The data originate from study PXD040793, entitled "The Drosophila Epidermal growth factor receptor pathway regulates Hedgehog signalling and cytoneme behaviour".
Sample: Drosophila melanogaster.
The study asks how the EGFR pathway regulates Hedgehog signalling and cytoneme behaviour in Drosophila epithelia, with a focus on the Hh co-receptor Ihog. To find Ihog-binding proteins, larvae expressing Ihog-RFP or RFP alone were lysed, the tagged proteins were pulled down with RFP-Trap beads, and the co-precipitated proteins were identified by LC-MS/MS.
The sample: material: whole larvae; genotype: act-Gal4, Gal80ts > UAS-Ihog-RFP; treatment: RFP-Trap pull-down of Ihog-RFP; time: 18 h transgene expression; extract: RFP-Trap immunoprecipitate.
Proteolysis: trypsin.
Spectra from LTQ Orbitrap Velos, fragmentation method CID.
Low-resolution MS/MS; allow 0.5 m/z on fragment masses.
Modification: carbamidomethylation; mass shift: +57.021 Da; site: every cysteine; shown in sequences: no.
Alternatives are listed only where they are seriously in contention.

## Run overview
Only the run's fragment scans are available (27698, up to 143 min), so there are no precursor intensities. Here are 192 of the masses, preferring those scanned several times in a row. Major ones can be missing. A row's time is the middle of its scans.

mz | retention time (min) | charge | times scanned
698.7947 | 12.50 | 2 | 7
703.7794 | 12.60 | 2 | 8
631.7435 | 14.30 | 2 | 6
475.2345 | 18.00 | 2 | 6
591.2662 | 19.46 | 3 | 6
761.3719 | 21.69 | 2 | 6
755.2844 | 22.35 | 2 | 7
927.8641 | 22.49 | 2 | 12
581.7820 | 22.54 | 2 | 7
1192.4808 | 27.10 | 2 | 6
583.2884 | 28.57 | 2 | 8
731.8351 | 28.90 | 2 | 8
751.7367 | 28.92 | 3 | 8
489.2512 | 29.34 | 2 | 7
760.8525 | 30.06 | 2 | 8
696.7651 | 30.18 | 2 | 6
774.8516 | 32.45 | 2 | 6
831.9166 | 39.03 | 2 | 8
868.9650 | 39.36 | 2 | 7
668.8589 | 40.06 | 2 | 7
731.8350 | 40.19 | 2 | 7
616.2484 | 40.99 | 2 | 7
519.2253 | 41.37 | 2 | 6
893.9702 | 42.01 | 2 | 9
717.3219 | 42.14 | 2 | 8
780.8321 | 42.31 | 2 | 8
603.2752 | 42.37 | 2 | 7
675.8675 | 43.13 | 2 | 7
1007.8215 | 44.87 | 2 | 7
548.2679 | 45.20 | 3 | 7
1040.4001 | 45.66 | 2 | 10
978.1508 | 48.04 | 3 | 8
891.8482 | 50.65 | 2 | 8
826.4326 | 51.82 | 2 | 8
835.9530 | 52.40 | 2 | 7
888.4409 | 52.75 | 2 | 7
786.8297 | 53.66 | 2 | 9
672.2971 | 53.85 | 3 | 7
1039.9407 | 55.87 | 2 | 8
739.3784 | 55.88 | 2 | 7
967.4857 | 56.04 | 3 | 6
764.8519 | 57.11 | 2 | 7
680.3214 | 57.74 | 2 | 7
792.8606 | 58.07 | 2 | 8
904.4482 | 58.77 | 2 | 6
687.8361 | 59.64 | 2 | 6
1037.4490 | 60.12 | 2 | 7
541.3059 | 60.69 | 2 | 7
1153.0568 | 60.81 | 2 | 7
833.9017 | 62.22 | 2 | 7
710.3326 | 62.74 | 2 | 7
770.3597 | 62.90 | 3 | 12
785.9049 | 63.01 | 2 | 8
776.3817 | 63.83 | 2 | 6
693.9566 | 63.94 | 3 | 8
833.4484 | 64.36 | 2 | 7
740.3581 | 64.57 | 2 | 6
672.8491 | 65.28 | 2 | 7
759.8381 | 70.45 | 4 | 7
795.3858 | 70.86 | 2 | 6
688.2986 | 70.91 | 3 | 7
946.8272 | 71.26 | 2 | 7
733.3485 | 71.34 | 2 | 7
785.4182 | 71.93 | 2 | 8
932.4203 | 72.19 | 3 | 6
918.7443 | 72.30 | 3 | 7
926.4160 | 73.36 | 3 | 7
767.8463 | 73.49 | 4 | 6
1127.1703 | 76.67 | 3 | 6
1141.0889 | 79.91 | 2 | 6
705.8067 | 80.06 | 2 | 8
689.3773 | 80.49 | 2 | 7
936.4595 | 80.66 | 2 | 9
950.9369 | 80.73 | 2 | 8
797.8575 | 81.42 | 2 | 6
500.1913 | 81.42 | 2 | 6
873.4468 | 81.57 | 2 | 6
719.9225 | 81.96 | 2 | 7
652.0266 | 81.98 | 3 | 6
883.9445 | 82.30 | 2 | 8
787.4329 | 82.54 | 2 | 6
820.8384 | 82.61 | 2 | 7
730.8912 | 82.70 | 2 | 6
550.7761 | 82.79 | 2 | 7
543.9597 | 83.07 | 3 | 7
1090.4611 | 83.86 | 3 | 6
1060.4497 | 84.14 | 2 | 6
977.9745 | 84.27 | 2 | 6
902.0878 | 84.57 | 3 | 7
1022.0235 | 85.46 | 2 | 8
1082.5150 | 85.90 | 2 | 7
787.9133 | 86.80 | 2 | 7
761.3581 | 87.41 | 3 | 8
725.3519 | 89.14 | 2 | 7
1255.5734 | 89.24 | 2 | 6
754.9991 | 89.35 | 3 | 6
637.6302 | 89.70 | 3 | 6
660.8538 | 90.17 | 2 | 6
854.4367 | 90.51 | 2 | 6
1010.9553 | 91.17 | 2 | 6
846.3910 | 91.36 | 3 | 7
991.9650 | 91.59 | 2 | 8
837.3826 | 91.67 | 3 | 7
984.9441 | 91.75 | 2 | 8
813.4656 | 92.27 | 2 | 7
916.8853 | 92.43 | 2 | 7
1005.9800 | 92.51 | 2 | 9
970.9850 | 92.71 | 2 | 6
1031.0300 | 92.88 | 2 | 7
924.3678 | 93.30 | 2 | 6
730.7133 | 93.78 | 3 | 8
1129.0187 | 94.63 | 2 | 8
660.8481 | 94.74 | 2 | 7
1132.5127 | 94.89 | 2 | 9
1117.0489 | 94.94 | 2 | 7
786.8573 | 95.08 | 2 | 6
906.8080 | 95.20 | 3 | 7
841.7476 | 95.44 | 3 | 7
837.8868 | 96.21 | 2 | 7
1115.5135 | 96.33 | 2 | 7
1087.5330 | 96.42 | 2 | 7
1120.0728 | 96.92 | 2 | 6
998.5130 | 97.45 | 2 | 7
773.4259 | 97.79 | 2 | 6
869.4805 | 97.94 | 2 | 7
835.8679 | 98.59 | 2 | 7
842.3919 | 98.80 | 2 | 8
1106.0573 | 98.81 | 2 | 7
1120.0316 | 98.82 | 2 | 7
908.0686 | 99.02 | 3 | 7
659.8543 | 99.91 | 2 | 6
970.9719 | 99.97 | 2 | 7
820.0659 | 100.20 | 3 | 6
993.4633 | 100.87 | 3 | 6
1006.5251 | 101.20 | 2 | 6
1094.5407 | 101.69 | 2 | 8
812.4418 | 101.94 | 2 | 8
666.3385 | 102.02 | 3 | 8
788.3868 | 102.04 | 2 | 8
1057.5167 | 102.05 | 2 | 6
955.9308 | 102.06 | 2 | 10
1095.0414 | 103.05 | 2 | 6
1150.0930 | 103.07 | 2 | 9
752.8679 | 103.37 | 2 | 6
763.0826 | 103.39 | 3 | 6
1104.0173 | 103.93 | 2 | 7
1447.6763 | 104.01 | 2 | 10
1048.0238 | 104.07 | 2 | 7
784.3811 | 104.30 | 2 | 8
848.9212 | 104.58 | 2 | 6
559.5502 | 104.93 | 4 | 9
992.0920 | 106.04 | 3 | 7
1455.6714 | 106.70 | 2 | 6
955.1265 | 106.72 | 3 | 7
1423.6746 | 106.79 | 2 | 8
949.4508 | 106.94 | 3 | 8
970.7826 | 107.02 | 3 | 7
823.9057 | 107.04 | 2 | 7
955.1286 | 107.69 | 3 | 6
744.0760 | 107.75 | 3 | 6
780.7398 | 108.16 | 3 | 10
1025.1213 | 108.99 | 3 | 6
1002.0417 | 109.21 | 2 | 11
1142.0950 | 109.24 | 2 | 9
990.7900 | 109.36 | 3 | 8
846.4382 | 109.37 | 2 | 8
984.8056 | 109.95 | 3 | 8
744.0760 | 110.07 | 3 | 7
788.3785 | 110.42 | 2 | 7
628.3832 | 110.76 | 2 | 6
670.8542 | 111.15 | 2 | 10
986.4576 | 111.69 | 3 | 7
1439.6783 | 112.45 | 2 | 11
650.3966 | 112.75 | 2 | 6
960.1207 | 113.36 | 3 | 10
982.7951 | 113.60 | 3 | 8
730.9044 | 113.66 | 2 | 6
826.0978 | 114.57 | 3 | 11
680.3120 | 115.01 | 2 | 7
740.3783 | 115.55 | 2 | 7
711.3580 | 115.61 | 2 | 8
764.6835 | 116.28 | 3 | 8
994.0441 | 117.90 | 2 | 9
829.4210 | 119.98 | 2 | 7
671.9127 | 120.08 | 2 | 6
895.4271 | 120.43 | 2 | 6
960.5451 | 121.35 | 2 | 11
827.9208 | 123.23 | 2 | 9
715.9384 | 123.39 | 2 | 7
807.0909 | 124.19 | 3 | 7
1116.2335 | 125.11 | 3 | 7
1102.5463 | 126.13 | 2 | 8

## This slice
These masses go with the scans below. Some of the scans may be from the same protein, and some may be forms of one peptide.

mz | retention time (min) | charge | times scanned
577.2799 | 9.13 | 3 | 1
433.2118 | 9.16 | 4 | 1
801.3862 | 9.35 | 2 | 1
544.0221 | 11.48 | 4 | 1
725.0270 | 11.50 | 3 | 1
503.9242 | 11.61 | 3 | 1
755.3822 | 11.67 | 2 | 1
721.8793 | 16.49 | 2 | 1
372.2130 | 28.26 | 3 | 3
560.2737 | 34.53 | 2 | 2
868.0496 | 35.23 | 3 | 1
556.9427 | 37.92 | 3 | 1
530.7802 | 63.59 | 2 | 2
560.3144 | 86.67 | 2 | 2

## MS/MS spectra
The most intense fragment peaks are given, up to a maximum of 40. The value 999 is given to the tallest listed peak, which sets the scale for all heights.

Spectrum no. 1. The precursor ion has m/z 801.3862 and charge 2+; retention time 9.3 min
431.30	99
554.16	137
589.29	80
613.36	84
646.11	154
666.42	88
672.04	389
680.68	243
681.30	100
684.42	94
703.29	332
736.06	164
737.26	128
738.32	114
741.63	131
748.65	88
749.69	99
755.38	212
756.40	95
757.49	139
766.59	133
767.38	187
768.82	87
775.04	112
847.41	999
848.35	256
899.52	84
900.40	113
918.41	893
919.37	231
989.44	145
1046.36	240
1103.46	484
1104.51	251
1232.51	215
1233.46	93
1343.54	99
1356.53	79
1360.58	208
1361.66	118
Putative peptide: IQQEGGAAGSGGSAGQAR, probability 99%
From: Chromodomain-helicase-DNA-binding protein Mi-2 homolog (Mi-2, O97159)
Marked peaks: 431.30 y4, 589.29 y6, 613.36 b6, 666.42 b7-H2O, 672.04 y16-H2O++, 680.68 y16++, 684.42 b7, 703.29 y8, 755.38 b8, 756.40 b8 isotope, 847.41 y10, 848.35 y10 isotope, 899.52 b10, 900.40 y11-H2O, 918.41 y11, 919.37 y11 isotope, 989.44 y12, 1046.36 y13, 1103.46 y14, 1104.51 y14 isotope, 1232.51 y15, 1233.46 y15 isotope, 1343.54 y16-NH3, 1356.53 b16, 1360.58 y16, 1361.66 y16 isotope

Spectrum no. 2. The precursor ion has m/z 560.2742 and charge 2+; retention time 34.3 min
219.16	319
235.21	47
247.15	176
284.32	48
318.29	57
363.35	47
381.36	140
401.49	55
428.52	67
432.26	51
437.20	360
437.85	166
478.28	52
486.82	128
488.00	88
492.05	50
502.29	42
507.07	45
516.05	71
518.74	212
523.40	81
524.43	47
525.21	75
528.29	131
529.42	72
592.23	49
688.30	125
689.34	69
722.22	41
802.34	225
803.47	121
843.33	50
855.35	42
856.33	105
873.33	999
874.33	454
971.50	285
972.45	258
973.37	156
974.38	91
Putative peptide: FVANCFPHK, probability 99%
From: Inorganic pyrophosphatase (Nurf-38, O77460)
Marked peaks: 219.16 a2, 247.15 b2, 284.32 y2, 318.29 b3, 381.36 y3, 432.26 b4, 437.20 y7++, 486.82 y8++, 528.29 y4, 592.23 b5, 688.30 y5, 689.34 y5 isotope, 722.22 b6-NH3, 802.34 y6, 803.47 y6 isotope, 855.35 y7-H2O, 856.33 y7-NH3, 873.33 y7, 874.33 y7 isotope, 972.45 y8

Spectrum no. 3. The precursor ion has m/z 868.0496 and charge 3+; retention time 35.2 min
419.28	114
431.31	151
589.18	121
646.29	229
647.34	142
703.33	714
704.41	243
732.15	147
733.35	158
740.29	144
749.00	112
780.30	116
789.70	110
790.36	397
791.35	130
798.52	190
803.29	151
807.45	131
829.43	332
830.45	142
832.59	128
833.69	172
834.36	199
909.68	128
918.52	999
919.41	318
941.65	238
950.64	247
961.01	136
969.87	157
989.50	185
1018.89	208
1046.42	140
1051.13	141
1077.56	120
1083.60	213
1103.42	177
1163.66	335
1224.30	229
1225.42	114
Against scan 1, this peptide measures about 1000.37 Da heavier. Recurring here: that scan's y4, y6, y8, y12, y13 and y14.
Putative peptide: EFCESNPHIQQEGGAAGSGGSAGQAR, probability 99%
From: Chromodomain-helicase-DNA-binding protein Mi-2 homolog (Mi-2, O97159)
Marked peaks: 431.31 y4, 589.18 y6, 646.29 y7, 703.33 y8, 704.41 y8 isotope, 790.36 y9, 791.35 y9 isotope, 798.52 b14-H2O++, 807.45 b14++, 918.52 y20++ or y11, 950.64 b18++, 969.87 b19-H2O++, 989.50 y12, 1018.89 y22++, 1046.42 y13, 1051.13 b21++, 1077.56 b22-H2O++, 1083.60 y23++, 1103.42 y14, 1163.66 y24++

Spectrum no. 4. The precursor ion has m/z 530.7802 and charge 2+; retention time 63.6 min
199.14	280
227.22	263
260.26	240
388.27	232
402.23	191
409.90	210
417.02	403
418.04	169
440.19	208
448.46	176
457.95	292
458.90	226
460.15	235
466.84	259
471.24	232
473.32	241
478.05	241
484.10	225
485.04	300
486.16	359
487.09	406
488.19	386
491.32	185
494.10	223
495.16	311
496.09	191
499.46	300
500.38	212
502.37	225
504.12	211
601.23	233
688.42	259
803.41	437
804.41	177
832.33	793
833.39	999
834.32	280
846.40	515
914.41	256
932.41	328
Putative peptide: GAEDSLEVLK, probability 99%
From: Chromodomain-helicase-DNA-binding protein Mi-2 homolog (Mi-2, O97159)
Marked peaks: 260.26 y2, 402.23 y7++, 460.15 b5, 466.84 y8++, 471.24 y4-NH3, 502.37 y9++, 601.23 y5, 688.42 y6, 803.41 y7, 804.41 y7 isotope, 914.41 b9, 932.41 y8

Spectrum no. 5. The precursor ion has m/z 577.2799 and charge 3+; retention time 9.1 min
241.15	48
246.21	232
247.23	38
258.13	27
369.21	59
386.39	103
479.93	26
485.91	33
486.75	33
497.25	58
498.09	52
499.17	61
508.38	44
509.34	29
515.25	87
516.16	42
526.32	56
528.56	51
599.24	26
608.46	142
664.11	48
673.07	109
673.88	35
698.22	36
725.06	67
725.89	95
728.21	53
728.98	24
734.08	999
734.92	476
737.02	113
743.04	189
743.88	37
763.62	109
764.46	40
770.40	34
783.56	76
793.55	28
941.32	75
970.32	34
Putative peptide: QEQEAEEDKKPGDVK, probability 90%
From: Chromodomain-helicase-DNA-binding protein Mi-2 homolog (Mi-2, O97159)
Marked peaks: 241.15 b2-NH3, 246.21 y2, 369.21 b3-NH3, 386.39 y7++, 508.38 y9++, 515.25 y5 or b4, 608.46 b10++ or y11++, 673.07 y12++, 698.22 b6-NH3, 734.08 b13-H2O++, 737.02 y13++, 743.04 b13++

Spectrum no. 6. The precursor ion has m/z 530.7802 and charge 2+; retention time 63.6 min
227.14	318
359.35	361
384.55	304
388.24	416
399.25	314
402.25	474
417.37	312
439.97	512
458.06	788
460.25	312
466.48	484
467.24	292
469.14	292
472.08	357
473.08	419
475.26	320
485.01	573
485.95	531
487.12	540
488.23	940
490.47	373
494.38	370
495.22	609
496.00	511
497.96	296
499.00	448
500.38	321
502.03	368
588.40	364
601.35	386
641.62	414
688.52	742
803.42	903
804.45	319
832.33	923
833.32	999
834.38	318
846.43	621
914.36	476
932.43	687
Same precursor as scan 4 and at about the same time. Shared peaks include scan 4's b9, y5, y6, y7, y7++ and y8.
Putative peptide: GAEDSLEVLK, probability 99%
From: Chromodomain-helicase-DNA-binding protein Mi-2 homolog (Mi-2, O97159)
Marked peaks: 359.35 y3, 402.25 y7++, 488.23 y4, 601.35 y5, 688.52 y6, 803.42 y7, 804.45 y7 isotope, 914.36 b9, 932.43 y8

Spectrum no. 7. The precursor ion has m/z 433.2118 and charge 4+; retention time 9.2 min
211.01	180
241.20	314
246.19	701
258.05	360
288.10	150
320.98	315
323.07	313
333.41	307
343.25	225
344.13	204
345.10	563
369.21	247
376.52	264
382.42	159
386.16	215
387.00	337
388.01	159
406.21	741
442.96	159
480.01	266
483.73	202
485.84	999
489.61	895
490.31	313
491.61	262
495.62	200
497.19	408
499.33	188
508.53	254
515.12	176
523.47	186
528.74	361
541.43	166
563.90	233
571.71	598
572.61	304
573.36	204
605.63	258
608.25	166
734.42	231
Putative peptide: QEQEAEEDKKPGDVK, probability 99%
From: Chromodomain-helicase-DNA-binding protein Mi-2 homolog (Mi-2, O97159)
Marked peaks: 246.19 y2, 258.05 b2 or y7+++, 343.25 y3-H2O, 369.21 b3-NH3, 382.42 y10+++, 386.16 b3 or y7++, 406.21 y11+++ or b10+++, 508.53 y9++, 515.12 b4 or y5, 608.25 b10++ or y11++

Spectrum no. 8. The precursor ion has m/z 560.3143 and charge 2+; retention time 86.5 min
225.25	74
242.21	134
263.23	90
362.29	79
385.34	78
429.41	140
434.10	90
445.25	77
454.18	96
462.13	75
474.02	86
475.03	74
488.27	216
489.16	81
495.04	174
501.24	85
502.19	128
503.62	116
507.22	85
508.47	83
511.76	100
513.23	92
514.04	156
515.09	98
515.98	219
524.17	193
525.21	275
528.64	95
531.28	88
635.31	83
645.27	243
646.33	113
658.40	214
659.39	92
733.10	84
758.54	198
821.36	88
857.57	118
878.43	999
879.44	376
Putative peptide: IQGYGLPFPK, probability 99%
From: FI02090p (Dmel\CG5001, Q9VPY9)
Marked peaks: 225.25 b2-NH3, 242.21 b2, 434.10 a4, 445.25 b4-NH3, 462.13 b4, 488.27 y4, 489.16 y4 isotope, 501.24 b5-H2O, 502.19 b5-NH3, 658.40 y6, 659.39 y6 isotope, 821.36 y7, 878.43 y8, 879.44 y8 isotope

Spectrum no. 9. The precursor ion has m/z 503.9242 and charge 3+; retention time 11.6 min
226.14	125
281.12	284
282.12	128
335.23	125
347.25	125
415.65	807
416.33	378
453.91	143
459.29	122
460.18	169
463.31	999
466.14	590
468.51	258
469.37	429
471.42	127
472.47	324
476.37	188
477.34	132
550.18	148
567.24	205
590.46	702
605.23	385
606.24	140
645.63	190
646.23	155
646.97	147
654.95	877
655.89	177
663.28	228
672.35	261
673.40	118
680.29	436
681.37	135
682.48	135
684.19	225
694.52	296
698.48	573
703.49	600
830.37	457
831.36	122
Putative peptide: NSEHVIPKEEAEK, probability 99%
From: Inorganic pyrophosphatase (Nurf-38, O77460)
Marked peaks: 347.25 y3, 415.65 y7++, 466.14 y12+++, 472.47 y8++, 550.18 b5-NH3, 567.24 b5, 590.46 y10++, 605.23 y5, 606.24 y5 isotope, 654.95 y11++, 680.29 b6, 681.37 b6 isotope, 698.48 y12++, 830.37 y7, 831.36 y7 isotope

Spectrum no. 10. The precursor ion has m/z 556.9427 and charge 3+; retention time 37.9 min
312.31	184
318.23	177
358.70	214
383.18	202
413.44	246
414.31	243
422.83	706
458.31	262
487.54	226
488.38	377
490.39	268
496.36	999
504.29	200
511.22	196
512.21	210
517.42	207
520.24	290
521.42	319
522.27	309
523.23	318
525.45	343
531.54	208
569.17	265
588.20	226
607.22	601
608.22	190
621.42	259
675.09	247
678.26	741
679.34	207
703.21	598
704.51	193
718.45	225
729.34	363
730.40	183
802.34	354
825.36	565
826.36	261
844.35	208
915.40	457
Putative peptide: RPSGGNFQFASQASSK, probability 99%
From: L(2)01289 H9 form (hlk, Q7KJC0)
Marked peaks: 358.70 b7++, 422.83 b8++, 496.36 b9++, 520.24 y5, 569.17 b6, 607.22 y6, 608.22 y6 isotope, 675.09 b13++, 678.26 y7, 679.34 y7 isotope, 718.45 b14++, 825.36 y8, 844.35 b8

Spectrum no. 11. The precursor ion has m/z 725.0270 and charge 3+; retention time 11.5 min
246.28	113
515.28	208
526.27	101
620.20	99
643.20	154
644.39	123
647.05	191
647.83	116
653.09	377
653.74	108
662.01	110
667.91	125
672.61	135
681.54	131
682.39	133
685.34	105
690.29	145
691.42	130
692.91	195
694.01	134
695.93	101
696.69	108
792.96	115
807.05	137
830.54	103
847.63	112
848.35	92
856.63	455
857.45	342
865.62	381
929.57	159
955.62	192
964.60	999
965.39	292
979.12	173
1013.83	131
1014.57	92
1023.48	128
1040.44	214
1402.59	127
Putative peptide: SEVKQEQEAEEDKKPGDVK, probability 99%
From: Chromodomain-helicase-DNA-binding protein Mi-2 homolog (Mi-2, O97159)
Marked peaks: 246.28 y2, 515.28 y5, 620.20 y16+++, 643.20 y6, 653.09 y17+++, 692.91 b12-H2O++, 856.63 y15-H2O++, 865.62 y15++, 929.57 y16++, 955.62 b17-H2O++, 964.60 b17++, 979.12 y17++, 1013.83 b18++, 1402.59 b12

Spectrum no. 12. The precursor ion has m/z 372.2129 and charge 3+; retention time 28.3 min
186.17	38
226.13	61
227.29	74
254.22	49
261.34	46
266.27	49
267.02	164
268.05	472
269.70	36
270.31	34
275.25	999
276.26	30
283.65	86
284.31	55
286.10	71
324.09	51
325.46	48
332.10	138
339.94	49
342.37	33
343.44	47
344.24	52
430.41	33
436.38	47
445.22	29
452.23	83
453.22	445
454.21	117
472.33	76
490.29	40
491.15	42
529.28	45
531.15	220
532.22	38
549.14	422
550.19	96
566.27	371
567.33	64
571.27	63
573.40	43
Putative peptide: IGPALLPDYR, probability 30%
From: Gamma-glutamylcyclotransferase (Dmel\CG4306, Q9VVP9), if the peptide is right
Marked peaks: 268.05 b3, 283.65 b6++, 332.10 y5++ or b7++, 452.23 b5, 453.22 y3, 454.21 y3 isotope

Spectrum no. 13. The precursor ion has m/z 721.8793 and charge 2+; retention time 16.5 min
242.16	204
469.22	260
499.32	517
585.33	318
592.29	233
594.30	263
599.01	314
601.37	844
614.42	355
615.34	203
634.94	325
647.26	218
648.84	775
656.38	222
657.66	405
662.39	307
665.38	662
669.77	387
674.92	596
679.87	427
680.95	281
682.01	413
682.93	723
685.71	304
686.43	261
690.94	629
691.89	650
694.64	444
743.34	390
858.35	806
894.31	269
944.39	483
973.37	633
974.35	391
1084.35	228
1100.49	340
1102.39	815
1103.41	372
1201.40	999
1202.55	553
Putative peptide: LKVEDDEDRPVK, probability 99%
From: Chromodomain-helicase-DNA-binding protein Mi-2 homolog (Mi-2, O97159)
Marked peaks: 242.16 b2, 499.32 y4, 585.33 b5, 592.29 y10-H2O++, 601.37 y10++, 614.42 y5, 648.84 b11++, 656.38 y11-H2O++, 665.38 y11++, 743.34 y6, 858.35 y7, 944.39 b8, 973.37 y8, 974.35 y8 isotope, 1084.35 y9-H2O, 1100.49 b9, 1102.39 y9, 1103.41 y9 isotope, 1201.40 y10, 1202.55 y10 isotope

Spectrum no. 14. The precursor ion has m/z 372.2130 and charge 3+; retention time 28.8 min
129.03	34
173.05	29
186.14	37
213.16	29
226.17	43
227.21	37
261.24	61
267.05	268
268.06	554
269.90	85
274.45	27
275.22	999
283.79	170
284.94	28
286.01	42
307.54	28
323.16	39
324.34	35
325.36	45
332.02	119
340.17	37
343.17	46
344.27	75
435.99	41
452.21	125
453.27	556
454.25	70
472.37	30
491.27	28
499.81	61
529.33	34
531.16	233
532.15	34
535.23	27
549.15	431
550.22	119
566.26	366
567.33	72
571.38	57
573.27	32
Putative peptide: IGPALLPDYR, probability 65%
From: Gamma-glutamylcyclotransferase (Dmel\CG4306, Q9VVP9), if the peptide is right
Marked peaks: 268.06 b3, 332.02 y5++ or b7++, 452.21 b5, 453.27 y3, 454.25 y3 isotope

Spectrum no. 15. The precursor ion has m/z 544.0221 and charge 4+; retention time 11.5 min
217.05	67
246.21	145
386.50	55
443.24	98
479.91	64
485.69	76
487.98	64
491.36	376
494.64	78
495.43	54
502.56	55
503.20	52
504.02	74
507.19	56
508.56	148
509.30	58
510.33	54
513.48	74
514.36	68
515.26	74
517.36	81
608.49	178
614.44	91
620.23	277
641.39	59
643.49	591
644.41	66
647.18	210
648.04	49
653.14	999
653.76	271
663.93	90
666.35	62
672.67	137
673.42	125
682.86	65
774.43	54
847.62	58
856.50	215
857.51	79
Same neutral mass as scan 11, at another charge and at about the same time. Recurring here: that scan's y2, y6, y16+++ and y17+++.
Putative peptide: SEVKQEQEAEEDKKPGDVK, probability 99%
From: Chromodomain-helicase-DNA-binding protein Mi-2 homolog (Mi-2, O97159)
Marked peaks: 217.05 b2, 246.21 y2, 479.91 b8++, 508.56 y9++, 608.49 y11++, 620.23 y16+++, 643.49 y6, 647.18 y17-H2O+++, 653.14 y17+++, 663.93 y12-H2O++, 672.67 y12++, 856.50 y15-H2O++

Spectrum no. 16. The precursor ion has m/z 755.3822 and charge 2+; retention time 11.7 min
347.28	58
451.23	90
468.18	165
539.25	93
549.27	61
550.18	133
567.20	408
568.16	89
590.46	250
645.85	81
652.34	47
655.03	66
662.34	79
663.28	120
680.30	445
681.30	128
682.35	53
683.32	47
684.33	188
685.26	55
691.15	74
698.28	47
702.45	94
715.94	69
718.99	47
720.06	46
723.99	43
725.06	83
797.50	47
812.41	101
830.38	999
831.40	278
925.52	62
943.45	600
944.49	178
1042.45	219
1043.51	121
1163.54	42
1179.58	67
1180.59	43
The same neutral mass as scan 9, at another charge and at about the same time. Recurring here: that scan's b5, b6, y3, y7, y10++, y11++ and y12++.
Putative peptide: NSEHVIPKEEAEK, probability 99%
From: Inorganic pyrophosphatase (Nurf-38, O77460)
Marked peaks: 347.28 y3, 451.23 b4-NH3, 468.18 b4, 539.25 a5, 549.27 b5-H2O, 550.18 b5-NH3, 567.20 b5, 568.16 b5 isotope, 590.46 y10++, 645.85 y11-H2O++, 652.34 a6, 655.03 y11++, 662.34 b6-H2O, 663.28 b6-NH3, 680.30 b6, 681.30 b6 isotope, 698.28 y12++, 812.41 y7-H2O, 830.38 y7, 831.40 y7 isotope, 925.52 y8-H2O, 943.45 y8, 944.49 y8 isotope, 1042.45 y9, 1043.51 y9 isotope, 1163.54 b10, 1179.58 y10, 1180.59 y10 isotope

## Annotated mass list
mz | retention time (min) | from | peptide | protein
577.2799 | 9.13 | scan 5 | QEQEAEEDKKPGDVK | Mi-2
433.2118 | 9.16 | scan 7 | QEQEAEEDKKPGDVK | Mi-2
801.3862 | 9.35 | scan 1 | IQQEGGAAGSGGSAGQAR | Mi-2
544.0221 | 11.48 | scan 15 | SEVKQEQEAEEDKKPGDVK | Mi-2
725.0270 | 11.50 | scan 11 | SEVKQEQEAEEDKKPGDVK | Mi-2
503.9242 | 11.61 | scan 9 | NSEHVIPKEEAEK | Nurf-38
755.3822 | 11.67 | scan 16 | NSEHVIPKEEAEK | Nurf-38
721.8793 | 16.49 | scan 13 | LKVEDDEDRPVK | Mi-2
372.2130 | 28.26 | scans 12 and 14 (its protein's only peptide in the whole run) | IGPALLPDYR (uncertain) | Gamma-glutamylcyclotransferase (Q9VVP9), if the peptide is right (rests on one peptide)
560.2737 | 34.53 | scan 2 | FVANCFPHK | Nurf-38
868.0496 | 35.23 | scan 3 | EFCESNPHIQQEGGAAGSGGSAGQAR | Mi-2
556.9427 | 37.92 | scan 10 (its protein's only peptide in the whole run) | RPSGGNFQFASQASSK | hlk (rests on one peptide)
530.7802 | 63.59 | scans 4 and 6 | GAEDSLEVLK | Mi-2
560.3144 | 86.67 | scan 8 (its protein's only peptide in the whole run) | IQGYGLPFPK | FI02090p (Q9VPY9) (rests on one peptide)

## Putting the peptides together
- Scans 1, 3, 4, 5, 6, 7, 11, 13 and 15: 6 peptides of Chromodomain-helicase-DNA-binding protein Mi-2 homolog (Mi-2, O97159). These scans cover residues 184-209, 688-699, 1590-1608 and 1715-1724 of its 1982 residues.
- Scans 2, 9 and 16: 2 peptides of Inorganic pyrophosphatase (Nurf-38, O77460). These scans cover residues 130-138 and 299-311 of its 338 residues.